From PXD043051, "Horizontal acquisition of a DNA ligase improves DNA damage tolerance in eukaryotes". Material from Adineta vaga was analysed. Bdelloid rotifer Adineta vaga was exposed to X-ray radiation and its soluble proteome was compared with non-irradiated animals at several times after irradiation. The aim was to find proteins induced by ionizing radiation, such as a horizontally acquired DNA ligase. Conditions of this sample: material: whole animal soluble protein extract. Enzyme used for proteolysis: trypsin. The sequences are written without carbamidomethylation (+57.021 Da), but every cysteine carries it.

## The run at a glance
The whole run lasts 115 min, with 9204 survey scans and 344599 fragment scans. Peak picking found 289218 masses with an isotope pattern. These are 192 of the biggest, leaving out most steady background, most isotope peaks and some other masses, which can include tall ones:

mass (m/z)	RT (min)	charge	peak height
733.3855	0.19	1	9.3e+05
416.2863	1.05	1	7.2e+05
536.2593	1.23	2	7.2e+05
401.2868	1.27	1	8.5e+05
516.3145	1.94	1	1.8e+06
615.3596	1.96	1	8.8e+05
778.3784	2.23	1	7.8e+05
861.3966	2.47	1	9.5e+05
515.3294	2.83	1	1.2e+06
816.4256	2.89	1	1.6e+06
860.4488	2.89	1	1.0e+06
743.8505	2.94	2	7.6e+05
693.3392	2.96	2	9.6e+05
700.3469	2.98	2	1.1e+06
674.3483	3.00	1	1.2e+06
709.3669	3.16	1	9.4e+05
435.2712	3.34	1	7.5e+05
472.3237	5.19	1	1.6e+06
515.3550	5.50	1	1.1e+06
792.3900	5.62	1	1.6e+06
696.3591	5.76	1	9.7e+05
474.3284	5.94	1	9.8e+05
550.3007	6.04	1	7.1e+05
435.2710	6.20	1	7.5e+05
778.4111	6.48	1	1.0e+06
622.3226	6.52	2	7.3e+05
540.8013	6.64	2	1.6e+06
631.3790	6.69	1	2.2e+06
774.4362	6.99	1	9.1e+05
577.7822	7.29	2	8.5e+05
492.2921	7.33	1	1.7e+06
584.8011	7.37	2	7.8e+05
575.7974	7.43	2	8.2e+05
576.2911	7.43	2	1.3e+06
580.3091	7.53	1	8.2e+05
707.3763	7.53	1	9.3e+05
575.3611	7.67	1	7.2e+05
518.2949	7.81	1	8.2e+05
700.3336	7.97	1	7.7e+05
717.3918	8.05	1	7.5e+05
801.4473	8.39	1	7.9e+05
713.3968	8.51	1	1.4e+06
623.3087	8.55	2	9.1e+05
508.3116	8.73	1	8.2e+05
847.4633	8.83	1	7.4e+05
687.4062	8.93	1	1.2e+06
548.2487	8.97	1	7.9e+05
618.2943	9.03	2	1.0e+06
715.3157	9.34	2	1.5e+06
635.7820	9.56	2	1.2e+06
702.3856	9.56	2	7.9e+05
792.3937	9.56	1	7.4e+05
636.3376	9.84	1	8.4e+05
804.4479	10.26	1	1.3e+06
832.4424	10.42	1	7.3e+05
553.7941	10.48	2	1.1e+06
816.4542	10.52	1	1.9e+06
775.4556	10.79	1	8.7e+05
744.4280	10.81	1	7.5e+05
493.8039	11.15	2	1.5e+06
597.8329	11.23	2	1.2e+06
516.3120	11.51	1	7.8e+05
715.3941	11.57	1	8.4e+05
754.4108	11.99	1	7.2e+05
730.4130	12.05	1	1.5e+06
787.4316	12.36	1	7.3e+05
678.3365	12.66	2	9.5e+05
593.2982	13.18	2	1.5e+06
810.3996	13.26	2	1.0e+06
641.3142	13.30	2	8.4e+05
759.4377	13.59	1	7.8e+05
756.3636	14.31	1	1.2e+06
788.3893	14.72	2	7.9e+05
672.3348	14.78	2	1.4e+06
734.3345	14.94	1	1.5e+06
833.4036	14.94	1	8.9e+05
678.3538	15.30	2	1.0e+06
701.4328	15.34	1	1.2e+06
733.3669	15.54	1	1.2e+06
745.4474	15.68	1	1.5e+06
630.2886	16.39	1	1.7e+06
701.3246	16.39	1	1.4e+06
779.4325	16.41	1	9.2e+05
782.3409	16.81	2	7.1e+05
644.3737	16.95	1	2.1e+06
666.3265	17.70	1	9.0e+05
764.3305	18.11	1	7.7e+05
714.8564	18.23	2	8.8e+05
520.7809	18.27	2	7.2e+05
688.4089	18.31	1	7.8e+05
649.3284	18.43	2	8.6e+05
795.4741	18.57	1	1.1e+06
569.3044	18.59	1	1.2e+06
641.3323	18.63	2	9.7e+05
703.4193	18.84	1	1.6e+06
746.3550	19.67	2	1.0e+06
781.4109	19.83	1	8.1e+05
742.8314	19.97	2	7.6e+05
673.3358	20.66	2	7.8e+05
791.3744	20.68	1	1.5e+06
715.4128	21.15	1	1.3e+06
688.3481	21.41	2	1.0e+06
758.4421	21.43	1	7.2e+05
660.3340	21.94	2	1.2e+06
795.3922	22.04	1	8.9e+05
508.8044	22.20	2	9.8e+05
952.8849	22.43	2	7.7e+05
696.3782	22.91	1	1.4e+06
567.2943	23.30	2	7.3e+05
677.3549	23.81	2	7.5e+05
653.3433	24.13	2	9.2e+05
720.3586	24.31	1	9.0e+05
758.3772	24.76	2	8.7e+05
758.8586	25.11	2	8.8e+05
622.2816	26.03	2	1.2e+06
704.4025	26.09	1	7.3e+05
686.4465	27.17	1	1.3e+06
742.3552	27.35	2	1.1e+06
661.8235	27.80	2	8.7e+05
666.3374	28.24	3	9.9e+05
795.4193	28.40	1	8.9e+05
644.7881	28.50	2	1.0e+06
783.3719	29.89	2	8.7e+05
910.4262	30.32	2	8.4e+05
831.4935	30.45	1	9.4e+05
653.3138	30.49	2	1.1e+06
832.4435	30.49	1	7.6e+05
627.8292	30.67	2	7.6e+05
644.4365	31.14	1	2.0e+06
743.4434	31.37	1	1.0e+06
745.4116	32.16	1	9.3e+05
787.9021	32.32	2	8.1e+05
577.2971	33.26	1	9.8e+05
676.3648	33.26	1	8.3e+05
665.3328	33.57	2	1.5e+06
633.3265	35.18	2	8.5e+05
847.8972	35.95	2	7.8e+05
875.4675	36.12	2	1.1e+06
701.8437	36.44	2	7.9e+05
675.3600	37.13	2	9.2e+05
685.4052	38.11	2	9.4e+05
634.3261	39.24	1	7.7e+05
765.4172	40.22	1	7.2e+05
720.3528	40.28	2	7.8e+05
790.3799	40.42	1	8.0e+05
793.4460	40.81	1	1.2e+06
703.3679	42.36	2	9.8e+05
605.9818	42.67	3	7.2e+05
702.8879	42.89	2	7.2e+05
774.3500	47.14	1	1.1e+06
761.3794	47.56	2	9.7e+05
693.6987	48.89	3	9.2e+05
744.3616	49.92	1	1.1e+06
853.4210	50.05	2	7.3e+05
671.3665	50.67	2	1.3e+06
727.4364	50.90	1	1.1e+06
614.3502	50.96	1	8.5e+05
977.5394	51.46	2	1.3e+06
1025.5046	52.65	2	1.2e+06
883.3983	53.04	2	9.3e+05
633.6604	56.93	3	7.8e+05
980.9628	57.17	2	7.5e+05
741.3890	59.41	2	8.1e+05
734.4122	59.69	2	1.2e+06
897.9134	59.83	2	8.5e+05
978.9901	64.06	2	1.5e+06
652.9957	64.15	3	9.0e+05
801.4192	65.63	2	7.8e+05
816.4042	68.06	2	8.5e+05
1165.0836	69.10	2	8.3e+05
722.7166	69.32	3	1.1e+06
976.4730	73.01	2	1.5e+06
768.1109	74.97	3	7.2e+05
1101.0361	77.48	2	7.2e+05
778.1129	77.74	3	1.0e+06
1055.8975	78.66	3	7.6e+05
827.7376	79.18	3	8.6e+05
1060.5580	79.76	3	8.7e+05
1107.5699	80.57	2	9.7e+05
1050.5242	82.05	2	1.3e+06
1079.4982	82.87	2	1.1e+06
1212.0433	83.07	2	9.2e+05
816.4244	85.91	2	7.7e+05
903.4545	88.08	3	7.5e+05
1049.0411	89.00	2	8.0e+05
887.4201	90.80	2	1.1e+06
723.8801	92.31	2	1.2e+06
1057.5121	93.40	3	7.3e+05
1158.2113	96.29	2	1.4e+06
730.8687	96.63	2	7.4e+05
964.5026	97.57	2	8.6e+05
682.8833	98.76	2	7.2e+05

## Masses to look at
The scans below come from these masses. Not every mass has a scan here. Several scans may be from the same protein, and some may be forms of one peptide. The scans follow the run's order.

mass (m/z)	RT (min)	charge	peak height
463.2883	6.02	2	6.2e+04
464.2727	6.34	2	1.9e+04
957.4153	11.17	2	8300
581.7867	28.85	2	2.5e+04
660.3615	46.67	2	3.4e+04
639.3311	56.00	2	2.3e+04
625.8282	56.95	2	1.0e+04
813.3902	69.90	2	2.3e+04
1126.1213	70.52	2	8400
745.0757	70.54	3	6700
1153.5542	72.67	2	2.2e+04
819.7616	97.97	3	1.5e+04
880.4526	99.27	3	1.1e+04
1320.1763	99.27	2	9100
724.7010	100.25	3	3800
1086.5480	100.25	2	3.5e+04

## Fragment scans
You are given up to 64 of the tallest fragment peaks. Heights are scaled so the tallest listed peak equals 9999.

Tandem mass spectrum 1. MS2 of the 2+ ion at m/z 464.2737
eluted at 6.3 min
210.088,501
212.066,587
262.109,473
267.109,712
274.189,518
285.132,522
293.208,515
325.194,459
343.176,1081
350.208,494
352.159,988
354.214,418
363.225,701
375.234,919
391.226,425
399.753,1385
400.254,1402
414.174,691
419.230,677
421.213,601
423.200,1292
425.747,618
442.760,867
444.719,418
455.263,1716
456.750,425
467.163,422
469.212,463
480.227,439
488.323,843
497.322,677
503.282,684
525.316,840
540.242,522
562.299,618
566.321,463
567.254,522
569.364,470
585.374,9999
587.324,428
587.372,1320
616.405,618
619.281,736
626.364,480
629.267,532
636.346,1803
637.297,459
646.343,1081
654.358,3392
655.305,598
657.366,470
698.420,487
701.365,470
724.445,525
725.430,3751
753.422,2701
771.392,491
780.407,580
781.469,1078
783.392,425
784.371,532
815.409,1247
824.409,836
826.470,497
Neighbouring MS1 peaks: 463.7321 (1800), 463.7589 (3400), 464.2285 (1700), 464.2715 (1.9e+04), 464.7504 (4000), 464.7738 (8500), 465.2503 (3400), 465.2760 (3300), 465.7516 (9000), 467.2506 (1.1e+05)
Annotated peaks: y2 +VR (274.189), y3 +T (375.234), y4 +I (488.323), y5 +P (585.374), y7 2+ +GR (399.753), b3 +EGR (343.176), b6 +PIT (654.358), b7 +V (753.422), y6-NH3 (724.445), y7-NH3 (781.469), b4-NH3 (423.200), b6-H2O (636.346), a6 (626.364), a7 (725.430), parent-H2O 2+ (455.263), y7 2+ isotope (400.254)
Putative peptide: EGRPITVR 90%

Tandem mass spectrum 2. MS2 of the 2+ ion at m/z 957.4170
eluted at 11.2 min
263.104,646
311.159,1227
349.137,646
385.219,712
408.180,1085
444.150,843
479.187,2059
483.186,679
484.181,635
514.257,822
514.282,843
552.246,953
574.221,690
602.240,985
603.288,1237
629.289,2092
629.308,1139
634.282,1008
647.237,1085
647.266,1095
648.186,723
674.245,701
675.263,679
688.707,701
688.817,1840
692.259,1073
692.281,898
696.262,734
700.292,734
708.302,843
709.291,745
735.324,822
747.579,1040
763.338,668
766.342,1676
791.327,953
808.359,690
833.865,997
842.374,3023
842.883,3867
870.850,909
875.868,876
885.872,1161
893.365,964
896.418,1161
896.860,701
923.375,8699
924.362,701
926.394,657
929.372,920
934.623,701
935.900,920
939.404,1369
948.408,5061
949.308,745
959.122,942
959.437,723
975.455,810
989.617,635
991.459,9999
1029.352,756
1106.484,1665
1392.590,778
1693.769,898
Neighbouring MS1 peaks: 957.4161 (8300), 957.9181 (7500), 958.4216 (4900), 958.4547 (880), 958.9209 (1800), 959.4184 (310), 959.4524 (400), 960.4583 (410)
Annotated peaks: no assignments
Putative peptide: no peptide assigned

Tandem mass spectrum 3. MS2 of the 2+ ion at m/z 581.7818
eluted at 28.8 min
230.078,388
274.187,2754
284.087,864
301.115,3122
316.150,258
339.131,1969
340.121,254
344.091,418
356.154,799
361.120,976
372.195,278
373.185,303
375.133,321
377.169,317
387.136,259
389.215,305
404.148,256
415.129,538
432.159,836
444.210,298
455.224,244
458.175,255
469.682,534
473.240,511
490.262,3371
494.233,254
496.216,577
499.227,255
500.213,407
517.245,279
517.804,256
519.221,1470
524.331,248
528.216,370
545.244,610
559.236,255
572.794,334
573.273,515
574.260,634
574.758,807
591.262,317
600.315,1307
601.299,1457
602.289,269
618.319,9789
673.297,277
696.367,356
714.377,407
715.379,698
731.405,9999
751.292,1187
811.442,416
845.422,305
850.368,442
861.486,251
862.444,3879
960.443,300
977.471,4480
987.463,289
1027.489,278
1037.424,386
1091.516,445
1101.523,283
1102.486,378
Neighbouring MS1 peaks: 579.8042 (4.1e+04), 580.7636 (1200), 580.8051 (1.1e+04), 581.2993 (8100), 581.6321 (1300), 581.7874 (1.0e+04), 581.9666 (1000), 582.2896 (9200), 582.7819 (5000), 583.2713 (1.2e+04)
Annotated peaks: y2 +VR (274.187), y3 +D (389.215), y4 +T (490.262), y5 +Q (618.319), y6 +L (731.405), y7 +M (862.444), y8 +D (977.471), y9 +N (1091.516), b3 +AND (301.115), b4 +M (432.159), b5 +L (545.244), b6 +Q (673.297), y4-NH3 (473.240), y5-H2O (600.315), y5-NH3 (601.299), y6-NH3 (714.377), y7-NH3 (845.422), y8-NH3 (960.443), b3-NH3 (284.087), b4-NH3 (415.129), b5-NH3 (528.216), a5 (517.245), internal ND (230.078), internal TDV (316.150), internal NDM (361.120), internal QTDV (444.210)
Putative peptide: ANDMLQTDVR 99%

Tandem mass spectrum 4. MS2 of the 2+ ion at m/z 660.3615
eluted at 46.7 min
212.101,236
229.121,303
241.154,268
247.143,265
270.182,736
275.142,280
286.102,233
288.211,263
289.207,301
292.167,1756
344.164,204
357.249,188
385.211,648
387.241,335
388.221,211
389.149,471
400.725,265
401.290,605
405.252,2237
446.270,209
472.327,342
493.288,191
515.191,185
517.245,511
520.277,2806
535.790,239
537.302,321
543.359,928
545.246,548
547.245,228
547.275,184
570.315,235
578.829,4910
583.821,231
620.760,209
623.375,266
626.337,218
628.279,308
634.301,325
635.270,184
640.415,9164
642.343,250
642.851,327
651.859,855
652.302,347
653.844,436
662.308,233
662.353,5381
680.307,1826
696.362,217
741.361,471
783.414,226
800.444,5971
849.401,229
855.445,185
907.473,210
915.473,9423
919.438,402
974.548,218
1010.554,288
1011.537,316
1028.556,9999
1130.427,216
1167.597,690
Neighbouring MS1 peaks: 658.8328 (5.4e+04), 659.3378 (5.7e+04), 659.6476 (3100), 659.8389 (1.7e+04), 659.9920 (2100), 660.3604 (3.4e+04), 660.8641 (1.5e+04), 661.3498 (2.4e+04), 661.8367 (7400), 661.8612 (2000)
Annotated peaks: y3 +LLR (401.290), y4 +A (472.327), y5 +A (543.359), y6 +P (640.415), y7 +C (800.444), y7 2+ (400.725), y8 +D (915.473), y9 +L (1028.556), y10 2+ +K (578.829), b2 +YK (292.167), b3 +L (405.252), b4 +D (520.277), b5 +C (680.307), b8 +PAA (919.438), y7-NH3 (783.414), y9-H2O (1010.554), y9-NH3 (1011.537), y10-NH3 2+ (570.315), b2-NH3 (275.142), b3-H2O (387.241), b3-NH3 (388.221), internal LD (229.121), internal LDC (389.149), internal KLDC (517.245)
Putative peptide: YKLDCPAALLR 65%; or YKLDCPAAILR 30%
I/L variants: identical fragment masses.

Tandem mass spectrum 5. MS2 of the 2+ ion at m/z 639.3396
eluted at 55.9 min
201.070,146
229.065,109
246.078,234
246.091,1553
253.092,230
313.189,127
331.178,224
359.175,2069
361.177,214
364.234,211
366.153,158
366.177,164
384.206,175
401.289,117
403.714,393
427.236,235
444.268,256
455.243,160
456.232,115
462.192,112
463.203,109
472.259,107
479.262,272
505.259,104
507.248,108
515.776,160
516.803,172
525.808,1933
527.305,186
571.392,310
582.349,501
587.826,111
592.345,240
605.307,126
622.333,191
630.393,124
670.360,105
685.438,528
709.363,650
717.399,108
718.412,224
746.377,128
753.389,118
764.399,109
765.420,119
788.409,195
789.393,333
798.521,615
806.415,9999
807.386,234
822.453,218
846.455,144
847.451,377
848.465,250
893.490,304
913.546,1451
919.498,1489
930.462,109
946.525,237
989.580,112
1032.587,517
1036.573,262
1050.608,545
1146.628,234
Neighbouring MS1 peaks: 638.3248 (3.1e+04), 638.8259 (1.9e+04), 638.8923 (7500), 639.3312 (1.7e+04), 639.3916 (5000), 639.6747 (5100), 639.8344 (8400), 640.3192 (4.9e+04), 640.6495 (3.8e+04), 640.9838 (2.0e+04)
Annotated peaks: y5 (622.333), y6 +S (709.363), y7 +P (806.415), y7 2+ (403.714), y8 +I (919.498), y9 +L (1032.587), y9 2+ (516.803), y10 +N (1146.628), b2 +MN (246.091), b3 +L (359.175), b4 +I (472.259), y5-NH3 (605.307), y7-H2O (788.409), y7-NH3 (789.393), b2-NH3 (229.065), a3 (331.178), a4 (444.268)
Putative peptide: MNLIPSNYIGR 99%

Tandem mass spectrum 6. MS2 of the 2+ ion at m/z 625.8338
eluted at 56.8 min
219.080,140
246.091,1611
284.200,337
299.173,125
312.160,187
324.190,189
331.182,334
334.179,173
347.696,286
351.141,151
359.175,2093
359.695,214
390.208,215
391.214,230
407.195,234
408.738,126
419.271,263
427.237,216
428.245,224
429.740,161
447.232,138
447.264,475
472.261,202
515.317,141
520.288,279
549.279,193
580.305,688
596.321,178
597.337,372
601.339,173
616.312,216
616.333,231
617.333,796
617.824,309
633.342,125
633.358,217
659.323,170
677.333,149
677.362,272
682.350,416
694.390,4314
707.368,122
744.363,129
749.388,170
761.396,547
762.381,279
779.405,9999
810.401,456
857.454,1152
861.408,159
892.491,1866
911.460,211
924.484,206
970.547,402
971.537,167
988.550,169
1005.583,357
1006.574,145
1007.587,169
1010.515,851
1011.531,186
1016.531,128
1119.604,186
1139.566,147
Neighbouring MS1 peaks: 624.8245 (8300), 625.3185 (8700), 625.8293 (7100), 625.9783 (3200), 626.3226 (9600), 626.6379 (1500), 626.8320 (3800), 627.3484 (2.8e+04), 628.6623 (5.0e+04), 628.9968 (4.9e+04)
Annotated peaks: y6 (682.350), y7 +P (779.405), y7 2+ (390.208), y8 +I (892.491), y9 +I (1005.583), y10 +N (1119.604), b2 +MN (246.091), b3 +I (359.175), b4 +I (472.261), y7-H2O (761.396), y7-NH3 (762.381), y9-NH3 (988.550), a3 (331.182), internal YIG (334.179)
Putative peptide: MNIIPSSYIGR 99%

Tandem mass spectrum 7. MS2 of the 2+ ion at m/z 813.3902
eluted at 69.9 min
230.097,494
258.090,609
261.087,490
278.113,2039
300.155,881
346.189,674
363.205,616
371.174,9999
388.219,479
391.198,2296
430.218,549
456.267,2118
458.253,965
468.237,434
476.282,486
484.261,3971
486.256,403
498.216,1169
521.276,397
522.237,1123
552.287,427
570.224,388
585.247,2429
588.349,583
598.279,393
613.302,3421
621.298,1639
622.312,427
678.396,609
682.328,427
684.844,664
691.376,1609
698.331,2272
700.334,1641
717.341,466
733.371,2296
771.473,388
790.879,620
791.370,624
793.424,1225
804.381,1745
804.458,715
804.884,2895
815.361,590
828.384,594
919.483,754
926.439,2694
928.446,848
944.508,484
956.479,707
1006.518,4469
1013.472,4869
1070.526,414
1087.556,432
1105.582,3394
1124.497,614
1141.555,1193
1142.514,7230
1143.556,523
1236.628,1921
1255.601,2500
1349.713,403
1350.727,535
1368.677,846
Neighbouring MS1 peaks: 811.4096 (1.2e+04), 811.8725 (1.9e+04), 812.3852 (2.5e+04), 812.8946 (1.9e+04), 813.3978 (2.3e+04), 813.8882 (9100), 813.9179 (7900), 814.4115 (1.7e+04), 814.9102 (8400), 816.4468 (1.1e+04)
Annotated peaks: y3 +YCR (498.216), y4 +S (585.247), y5 +L (698.331), y7 +LD (926.439), y8 +S (1013.472), y9 +E (1142.514), y10 +I (1255.601), y11 +L (1368.677), y11 2+ (684.844), y12 2+ +P (733.371), b2 +CP (258.090), b3 +L (371.174), b4 +I (484.261), b5 +E (613.302), b6 +S (700.334), b8 +LD (928.446), y9-H2O (1124.497), b6-H2O (682.328), a2 (230.097), a4 (456.267), parent-H2O 2+ (804.381), parent-H2O 2+ isotope (804.884)
Putative peptide: CPLIESLDLSYCR 99%
Likely co-fragmented peptide: AVELAANYDGAVYIR (2+), giving b3 (300.155), y6 (678.396), y7 (793.424), y8 (956.479), y9 (1070.526)

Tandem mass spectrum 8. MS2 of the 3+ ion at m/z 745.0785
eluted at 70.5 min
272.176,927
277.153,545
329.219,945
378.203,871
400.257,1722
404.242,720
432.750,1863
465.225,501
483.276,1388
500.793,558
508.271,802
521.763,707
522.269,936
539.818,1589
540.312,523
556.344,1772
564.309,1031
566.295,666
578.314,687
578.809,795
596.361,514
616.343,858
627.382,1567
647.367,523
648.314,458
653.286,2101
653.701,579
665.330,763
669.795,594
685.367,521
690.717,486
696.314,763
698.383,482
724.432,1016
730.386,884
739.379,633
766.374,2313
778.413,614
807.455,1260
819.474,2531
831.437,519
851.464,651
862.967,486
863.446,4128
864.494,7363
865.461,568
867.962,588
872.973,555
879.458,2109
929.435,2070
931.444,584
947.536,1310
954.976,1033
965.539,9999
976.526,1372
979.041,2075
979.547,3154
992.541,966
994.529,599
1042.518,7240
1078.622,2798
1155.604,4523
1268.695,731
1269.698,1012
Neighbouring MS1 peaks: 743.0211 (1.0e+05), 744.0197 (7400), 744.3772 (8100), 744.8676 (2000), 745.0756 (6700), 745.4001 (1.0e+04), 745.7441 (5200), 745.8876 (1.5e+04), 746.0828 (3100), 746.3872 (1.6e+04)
Annotated peaks: y4 (400.257), y6 +GV (556.344), y7 +A (627.382), y8 +P (724.432), y9 2+ +T[Dehydrated] (404.242), y10 +G (864.494), y10 2+ (432.750), y11 +T (965.539), y11 2+ (483.276), y12 +L (1078.622), y12 2+ (539.818), y13 2+ +I (596.361), y17 2+ (807.455), y20 2+ +TLE (979.041), b2 +YI (277.153), b3 +T (378.203), b8 (929.435), b8 2+ (465.225), b9 +L (1042.518), b9 2+ (521.763), b10 +I (1155.604), b10 2+ (578.314), b11 +L (1268.695), b12 2+ +T (685.367), b17 2+ (867.962), b20 2+ +VGP (994.529), y11-H2O (947.536), y18-H2O 2+ (862.967), b6-H2O (739.379), y20 2+ isotope (979.547), b11 isotope (1269.698)
Putative peptide: YITLEHGDLILTGT[Dehydrated]PAGVGPVK 90%

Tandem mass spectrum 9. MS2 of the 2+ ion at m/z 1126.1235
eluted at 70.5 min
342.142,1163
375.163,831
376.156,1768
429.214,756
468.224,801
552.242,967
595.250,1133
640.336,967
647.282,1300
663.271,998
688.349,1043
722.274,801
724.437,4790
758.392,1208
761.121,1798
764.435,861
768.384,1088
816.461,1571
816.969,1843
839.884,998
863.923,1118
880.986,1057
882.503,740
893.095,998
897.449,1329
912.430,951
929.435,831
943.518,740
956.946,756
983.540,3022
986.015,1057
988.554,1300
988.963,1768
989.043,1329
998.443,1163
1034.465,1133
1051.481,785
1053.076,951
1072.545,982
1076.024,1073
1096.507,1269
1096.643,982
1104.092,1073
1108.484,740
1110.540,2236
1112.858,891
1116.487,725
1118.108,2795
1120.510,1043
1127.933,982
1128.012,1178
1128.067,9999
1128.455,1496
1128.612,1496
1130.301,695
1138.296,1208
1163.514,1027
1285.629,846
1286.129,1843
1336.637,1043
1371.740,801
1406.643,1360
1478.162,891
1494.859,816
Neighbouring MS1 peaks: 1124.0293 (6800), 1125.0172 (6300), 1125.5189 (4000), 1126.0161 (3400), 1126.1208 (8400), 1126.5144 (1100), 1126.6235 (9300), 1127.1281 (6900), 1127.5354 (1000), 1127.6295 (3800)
Relative to scan 8, the neutral mass is about 18.02 Da heavier. Recurring here: scan 8's b8 and y8. Moved by the same mass, divided by the ion's charge: scan 8's y10 to 882.503, y11 to 983.540, y12 to 1096.643, y17 2+ to 816.461.
Annotated peaks: y8 (724.437), y10 +GT (882.503), y11 +T (983.540), y12 +L (1096.643), y16 (1494.859), y17 2+ +H (816.461), y18 2+ +E (880.986), b8 (929.435), b21 2+ (1053.076), y17 2+ isotope (816.969)
Putative peptide: YITLEHGDLILTGTPAGVGPVK 90%

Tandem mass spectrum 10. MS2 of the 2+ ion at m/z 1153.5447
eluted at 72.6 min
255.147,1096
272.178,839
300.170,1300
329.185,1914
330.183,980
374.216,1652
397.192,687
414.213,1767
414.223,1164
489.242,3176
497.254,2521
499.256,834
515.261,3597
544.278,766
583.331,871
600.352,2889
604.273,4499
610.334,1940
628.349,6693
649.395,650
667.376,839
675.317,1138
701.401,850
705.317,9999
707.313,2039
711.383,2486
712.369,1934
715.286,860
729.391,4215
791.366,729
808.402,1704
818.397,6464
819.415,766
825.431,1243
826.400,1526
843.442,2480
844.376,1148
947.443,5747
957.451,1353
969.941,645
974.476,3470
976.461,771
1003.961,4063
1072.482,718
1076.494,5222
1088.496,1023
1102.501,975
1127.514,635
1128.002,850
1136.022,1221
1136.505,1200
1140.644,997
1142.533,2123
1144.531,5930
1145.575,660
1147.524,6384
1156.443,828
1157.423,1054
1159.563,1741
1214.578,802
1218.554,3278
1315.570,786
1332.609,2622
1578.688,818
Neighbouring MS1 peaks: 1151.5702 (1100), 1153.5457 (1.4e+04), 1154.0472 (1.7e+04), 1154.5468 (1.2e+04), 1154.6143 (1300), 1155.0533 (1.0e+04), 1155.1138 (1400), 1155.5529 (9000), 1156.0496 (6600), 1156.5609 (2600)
Annotated peaks: y3 +QAR (374.216), y9 (1076.494), y10 +A (1147.524), y11 +A (1218.554), y12 +N (1332.609), y18 2+ (1003.961), b2 +WL (300.170), b7 (843.442), b8 +M (974.476), b10 +NA (1159.563), y12-NH3 (1315.570), b3-H2O (397.192), b7-H2O (825.431), b10-NH3 (1142.533), a2 (272.178), parent-H2O 2+ (1144.531)
Putative peptide: WLDILMAMNAADEITDEQAR 85%

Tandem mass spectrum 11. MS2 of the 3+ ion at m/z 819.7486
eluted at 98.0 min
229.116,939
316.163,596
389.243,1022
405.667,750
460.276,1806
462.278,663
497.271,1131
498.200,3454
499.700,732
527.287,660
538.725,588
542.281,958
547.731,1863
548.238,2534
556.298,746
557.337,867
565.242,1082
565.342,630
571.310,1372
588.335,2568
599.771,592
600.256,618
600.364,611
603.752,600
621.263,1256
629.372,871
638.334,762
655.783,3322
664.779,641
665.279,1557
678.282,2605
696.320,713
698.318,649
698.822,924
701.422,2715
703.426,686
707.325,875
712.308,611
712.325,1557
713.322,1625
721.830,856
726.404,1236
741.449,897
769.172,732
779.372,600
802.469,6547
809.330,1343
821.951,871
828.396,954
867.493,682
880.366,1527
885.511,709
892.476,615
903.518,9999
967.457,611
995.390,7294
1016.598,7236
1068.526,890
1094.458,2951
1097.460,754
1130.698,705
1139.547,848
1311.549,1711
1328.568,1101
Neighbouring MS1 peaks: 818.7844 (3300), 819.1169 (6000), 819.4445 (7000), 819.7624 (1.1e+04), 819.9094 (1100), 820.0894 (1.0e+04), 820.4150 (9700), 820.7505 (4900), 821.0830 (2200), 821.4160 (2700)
Annotated peaks: y3 +LEK (389.243), y4 +A (460.276), y5 +Q (588.335), y6 +L (701.422), y7 +T (802.469), y8 +T (903.518), y9 +I (1016.598), y10 2+ +I (565.342), b5 (678.282), b6 +M (809.330), b7 +A (880.366), b8 +D (995.390), b8 2+ (498.200), b9 +V (1094.458), b9 2+ (547.731), b10 2+ +F (621.263), b11 +S (1328.568), b11 2+ (664.779), b14 2+ +IIT (828.396), y5-NH3 (571.310), y8-H2O (885.511), b9-H2O 2+ (538.725), b11-NH3 (1311.549), b11-H2O 2+ (655.783), b12-H2O 2+ (712.325), b9 2+ isotope (548.238)
Putative peptide: ERYDNMADVFSIITTLQALEK 99%

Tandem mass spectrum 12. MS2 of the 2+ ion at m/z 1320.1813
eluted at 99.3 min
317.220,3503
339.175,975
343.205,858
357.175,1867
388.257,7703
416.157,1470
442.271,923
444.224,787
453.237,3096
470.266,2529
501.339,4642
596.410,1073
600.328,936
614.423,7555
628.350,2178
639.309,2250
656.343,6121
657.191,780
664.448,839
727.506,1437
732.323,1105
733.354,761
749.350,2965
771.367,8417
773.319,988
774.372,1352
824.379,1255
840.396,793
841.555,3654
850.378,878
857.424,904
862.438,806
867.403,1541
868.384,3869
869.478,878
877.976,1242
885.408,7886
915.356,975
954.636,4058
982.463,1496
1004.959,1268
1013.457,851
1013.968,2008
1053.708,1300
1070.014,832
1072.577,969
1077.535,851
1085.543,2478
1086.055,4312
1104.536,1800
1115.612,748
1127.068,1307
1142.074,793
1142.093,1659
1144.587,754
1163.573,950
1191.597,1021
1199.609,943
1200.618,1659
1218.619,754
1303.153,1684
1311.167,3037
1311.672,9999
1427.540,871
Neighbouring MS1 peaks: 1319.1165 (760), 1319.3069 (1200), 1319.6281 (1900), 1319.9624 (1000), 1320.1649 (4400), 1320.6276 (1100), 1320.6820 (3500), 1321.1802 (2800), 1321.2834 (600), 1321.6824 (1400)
Annotated peaks: y3 +LGK (317.220), y4 +A (388.257), y5 +I (501.339), y6 +L (614.423), y7 +I (727.506), y8 +N (841.555), y9 +L (954.636), y10 +V (1053.708), y16 2+ (877.976), y19 2+ +WDN (1085.543), y20 2+ +I (1142.093), y21 2+ +D (1199.609), b3 +QLD (357.175), b4 +I (470.266), b5 +W (656.343), b6 +D (771.367), b7 +N (885.408), b8 +P (982.463), b4-NH3 (453.237), b5-NH3 (639.309), b7-H2O (867.403), b7-NH3 (868.384), parent-H2O 2+ (1311.167), parent-NH3 2+ (1311.672), internal WDN (416.157), y19 2+ isotope (1086.055)
Putative peptide: QLDIWDNPNCTNDVLNILIALGK 99%

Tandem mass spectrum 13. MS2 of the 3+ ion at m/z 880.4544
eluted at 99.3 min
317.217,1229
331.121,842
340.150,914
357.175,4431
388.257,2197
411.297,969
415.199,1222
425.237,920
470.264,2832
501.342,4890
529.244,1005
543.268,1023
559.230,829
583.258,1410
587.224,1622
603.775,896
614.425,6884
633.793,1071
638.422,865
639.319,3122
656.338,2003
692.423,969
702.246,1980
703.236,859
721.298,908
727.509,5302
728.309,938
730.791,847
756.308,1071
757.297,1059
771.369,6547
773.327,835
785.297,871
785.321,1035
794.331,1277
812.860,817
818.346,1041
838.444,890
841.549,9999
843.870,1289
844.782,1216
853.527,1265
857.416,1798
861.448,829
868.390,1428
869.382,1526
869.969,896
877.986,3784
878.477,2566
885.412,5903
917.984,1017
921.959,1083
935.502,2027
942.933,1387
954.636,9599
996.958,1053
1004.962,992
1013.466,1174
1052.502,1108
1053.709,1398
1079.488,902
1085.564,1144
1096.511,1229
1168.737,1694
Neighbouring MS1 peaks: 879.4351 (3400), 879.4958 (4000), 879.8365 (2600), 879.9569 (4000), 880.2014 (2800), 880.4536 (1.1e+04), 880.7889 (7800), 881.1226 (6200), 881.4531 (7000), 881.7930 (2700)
The same neutral mass as scan 12, at another charge and at about the same time. The peaks in common include scan 12's y5, y6, y7, y8, y9, y10, y16 2+ and y19 2+.
Annotated peaks: y3 +LGK (317.217), y4 +A (388.257), y5 +I (501.342), y6 +L (614.425), y7 +I (727.509), y8 +N (841.549), y9 +L (954.636), y10 +V (1053.709), y11 +D (1168.737), y13 2+ +TN (692.423), y16 2+ +PNC (877.986), y19 2+ +WDN (1085.564), b3 +QLD (357.175), b4 +I (470.264), b5 +W (656.338), b6 +D (771.369), b7 +N (885.412), b9 +PN (1096.511), b3-NH3 (340.150), b5-NH3 (639.319), b7-NH3 (868.390), b9-NH3 (1079.488), a7 (857.416), internal ILIA (411.297), internal DIW (415.199), internal IWDN (529.244), internal PNCTN (587.224)
Putative peptide: QLDIWDNPNCTNDVLNILIALGK 99%

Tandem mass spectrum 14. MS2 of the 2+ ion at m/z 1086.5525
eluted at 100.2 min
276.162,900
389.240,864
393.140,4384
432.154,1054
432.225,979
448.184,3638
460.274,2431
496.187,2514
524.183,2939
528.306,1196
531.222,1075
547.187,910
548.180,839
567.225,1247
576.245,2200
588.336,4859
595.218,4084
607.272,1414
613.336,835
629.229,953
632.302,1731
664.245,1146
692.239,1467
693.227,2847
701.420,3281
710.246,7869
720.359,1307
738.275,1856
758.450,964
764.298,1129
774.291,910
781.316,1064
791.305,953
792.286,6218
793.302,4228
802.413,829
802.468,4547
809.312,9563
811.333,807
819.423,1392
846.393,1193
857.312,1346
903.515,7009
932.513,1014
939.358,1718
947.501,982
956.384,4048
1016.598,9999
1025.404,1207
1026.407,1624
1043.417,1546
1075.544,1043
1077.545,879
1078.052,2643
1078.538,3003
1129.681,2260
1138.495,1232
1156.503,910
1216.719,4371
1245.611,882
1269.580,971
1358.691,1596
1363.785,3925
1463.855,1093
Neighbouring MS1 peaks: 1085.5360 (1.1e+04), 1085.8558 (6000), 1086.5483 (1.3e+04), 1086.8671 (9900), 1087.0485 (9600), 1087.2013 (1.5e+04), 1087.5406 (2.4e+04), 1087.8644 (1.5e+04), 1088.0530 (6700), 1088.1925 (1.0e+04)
Compared with scan 11, this peptide measures about 285.13 Da lighter. Recurring here: that scan's y3, y4, y5, y6, y7, y8 and y9. Shifted by that mass: scan 11's b5 to 393.140 (b3 here), b6 to 524.183 (b4 here), b7 to 595.218 (b5 here), b8 to 710.246 (b6 here), b9 to 809.312 (b7 here).
Annotated peaks: y3 +LEK (389.240), y4 +A (460.274), y5 +Q (588.336), y6 +L (701.420), y7 +T (802.468), y8 +T (903.515), y9 +I (1016.598), y10 +I (1129.681), y11 +S (1216.719), y12 +F (1363.785), y17 2+ (947.501), b3 +YDN (393.140), b4 +M (524.183), b5 +A (595.218), b6 +D (710.246), b7 +V (809.312), b8 +F (956.384), b9 +S (1043.417), b10 +I (1156.503), b11 +I (1269.580), b6-H2O (692.239), b7-H2O (791.305), b7-NH3 (792.286), b8-NH3 (939.358), b9-H2O (1025.404), b10-H2O (1138.495), a4 (496.187), a5 (567.225), a7 (781.316), parent-H2O 2+ (1077.545), internal DNMA (432.154)
Putative peptide: YDNMADVFSIITTLQALEK 99%

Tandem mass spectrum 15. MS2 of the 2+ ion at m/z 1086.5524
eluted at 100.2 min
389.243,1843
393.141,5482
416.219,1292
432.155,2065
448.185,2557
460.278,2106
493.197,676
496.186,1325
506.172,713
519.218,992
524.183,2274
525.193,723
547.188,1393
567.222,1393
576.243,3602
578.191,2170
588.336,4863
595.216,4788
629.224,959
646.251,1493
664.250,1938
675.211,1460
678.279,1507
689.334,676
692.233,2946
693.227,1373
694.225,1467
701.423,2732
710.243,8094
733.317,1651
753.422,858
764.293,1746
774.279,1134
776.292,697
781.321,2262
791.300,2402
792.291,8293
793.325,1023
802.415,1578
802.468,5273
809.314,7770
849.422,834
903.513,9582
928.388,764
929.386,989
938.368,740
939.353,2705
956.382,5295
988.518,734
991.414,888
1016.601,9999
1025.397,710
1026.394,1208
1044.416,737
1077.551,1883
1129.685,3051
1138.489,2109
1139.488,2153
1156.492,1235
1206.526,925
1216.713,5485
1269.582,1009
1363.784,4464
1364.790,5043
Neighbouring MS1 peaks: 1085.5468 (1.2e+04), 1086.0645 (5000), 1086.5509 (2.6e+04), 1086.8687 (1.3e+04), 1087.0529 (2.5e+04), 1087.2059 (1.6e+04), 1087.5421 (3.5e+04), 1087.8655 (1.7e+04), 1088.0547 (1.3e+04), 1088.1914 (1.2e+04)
Same precursor as scan 14 and at about the same time. Shared peaks include scan 14's y5, y6, y7, y8, y9, y10, y11 and y12.
Annotated peaks: y3 +LEK (389.243), y4 +A (460.278), y5 +Q (588.336), y6 +L (701.423), y7 +T (802.468), y8 +T (903.513), y9 +I (1016.601), y10 +I (1129.685), y11 +S (1216.713), y12 +F (1363.784), b3 +YDN (393.141), b4 +M (524.183), b5 +A (595.216), b6 +D (710.243), b7 +V (809.314), b8 +F (956.382), b10 +SI (1156.492), b11 +I (1269.582), b4-H2O (506.172), b5-NH3 (578.191), b6-H2O (692.233), b6-NH3 (693.227), b7-H2O (791.300), b7-NH3 (792.291), b8-H2O (938.368), b8-NH3 (939.353), b9-H2O (1025.397), b9-NH3 (1026.394), b10-H2O (1138.489), a4 (496.186), a5 (567.222), a7 (781.321), a8 (928.388), parent-H2O 2+ (1077.551), internal DNMA (432.155), b10-H2O isotope (1139.488), y12 isotope (1364.790)
Putative peptide: YDNMADVFSIITTLQALEK 99%
Likely co-fragmented peptide: NYDGDVQSDIVAQGYGSLGLMSSVLICPDGK (3+), giving y5 (576.243), y6 (689.334), y7 (802.415), y9 (988.518), b11 (1206.526)

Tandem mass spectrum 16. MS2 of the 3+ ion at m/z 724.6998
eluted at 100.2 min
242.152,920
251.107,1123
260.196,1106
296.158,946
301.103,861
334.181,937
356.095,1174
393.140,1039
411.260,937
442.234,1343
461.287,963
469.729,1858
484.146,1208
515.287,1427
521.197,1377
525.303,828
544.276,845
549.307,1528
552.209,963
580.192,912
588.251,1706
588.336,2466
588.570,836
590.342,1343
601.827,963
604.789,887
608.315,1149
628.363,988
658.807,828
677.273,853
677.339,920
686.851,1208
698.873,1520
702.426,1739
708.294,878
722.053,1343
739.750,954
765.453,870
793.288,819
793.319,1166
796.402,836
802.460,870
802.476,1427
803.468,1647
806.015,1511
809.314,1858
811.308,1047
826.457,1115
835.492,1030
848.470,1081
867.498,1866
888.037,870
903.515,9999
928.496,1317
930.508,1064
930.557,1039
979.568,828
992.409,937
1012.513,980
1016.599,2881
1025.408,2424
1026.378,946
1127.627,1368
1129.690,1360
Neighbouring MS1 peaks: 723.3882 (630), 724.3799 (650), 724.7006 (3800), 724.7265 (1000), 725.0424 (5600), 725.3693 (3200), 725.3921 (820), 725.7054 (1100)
The same neutral mass as scan 15, in a different charge state and at about the same time. Shared peaks include that scan's b3, b7, y5, y7, y8, y9 and y10.
Annotated peaks: y5 (588.336), y7 +TL (802.460), y8 +T (903.515), y9 +I (1016.599), y10 +I (1129.690), b3 +YDN (393.140), b7 (809.314), b9-H2O (1025.408), b9-NH3 (1026.378)
Putative peptide: YDNMADVFSIITTLQALEK 90%

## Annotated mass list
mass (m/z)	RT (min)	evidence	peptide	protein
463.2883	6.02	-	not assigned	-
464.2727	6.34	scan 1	EGRPITVR	Vacuolar protein sorting-associated protein 28 homolog (A0A813VDJ0)
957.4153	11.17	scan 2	not assigned	-
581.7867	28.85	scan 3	ANDMLQTDVR	a variant or close relative of Vacuolar protein sorting-associated protein 28 homolog (A0A813VDJ0)
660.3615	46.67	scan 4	YKLDCPAALLR (I or L uncertain)	Vacuolar protein sorting-associated protein 28 homolog (A0A813VDJ0)
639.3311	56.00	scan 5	MNLIPSNYIGR	a variant or close relative of Vacuolar protein sorting-associated protein 28 homolog (A0A813VDJ0)
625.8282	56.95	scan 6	MNIIPSSYIGR	Vacuolar protein sorting-associated protein 28 homolog (A0A813VDJ0)
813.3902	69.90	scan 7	CPLIESLDLSYCR	Fungal lipase-type domain-containing protein (A0A813PNT2)
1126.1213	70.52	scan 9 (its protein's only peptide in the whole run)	YITLEHGDLILTGTPAGVGPVK	Oxaloacetate tautomerase FAHD1, mitochondrial (A0A814BGX7) (rests on one peptide)
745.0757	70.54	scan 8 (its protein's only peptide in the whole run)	YITLEHGDLILTGT[Dehydrated]PAGVGPVK	Oxaloacetate tautomerase FAHD1, mitochondrial (A0A814BGX7) (rests on one peptide)
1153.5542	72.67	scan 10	WLDILMAMNAADEITDEQAR	a variant or close relative of Vacuolar protein sorting-associated protein 28 homolog (A0A813VDJ0)
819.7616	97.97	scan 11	ERYDNMADVFSIITTLQALEK	Vacuolar protein sorting-associated protein 28 homolog (A0A813VDJ0)
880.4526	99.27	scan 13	QLDIWDNPNCTNDVLNILIALGK	Fungal lipase-type domain-containing protein (A0A813PNT2)
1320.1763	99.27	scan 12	QLDIWDNPNCTNDVLNILIALGK	Fungal lipase-type domain-containing protein (A0A813PNT2)
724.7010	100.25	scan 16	YDNMADVFSIITTLQALEK	Vacuolar protein sorting-associated protein 28 homolog (A0A813VDJ0)
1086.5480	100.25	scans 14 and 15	YDNMADVFSIITTLQALEK	Vacuolar protein sorting-associated protein 28 homolog (A0A813VDJ0)

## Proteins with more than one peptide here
- Scans 1, 3, 4, 5, 6, 10, 11, 14, 15 and 16: 8 peptides of Vacuolar protein sorting-associated protein 28 homolog (XAT740_LOCUS4722, A0A813VDJ0, Adineta ricciae) or of its close relatives.
- Scans 7, 12 and 13: 2 peptides of Fungal lipase-type domain-containing protein (XAT740_LOCUS723, A0A813PNT2, Adineta ricciae). These scans cover residues 598-610 and 656-678 of its 712 residues.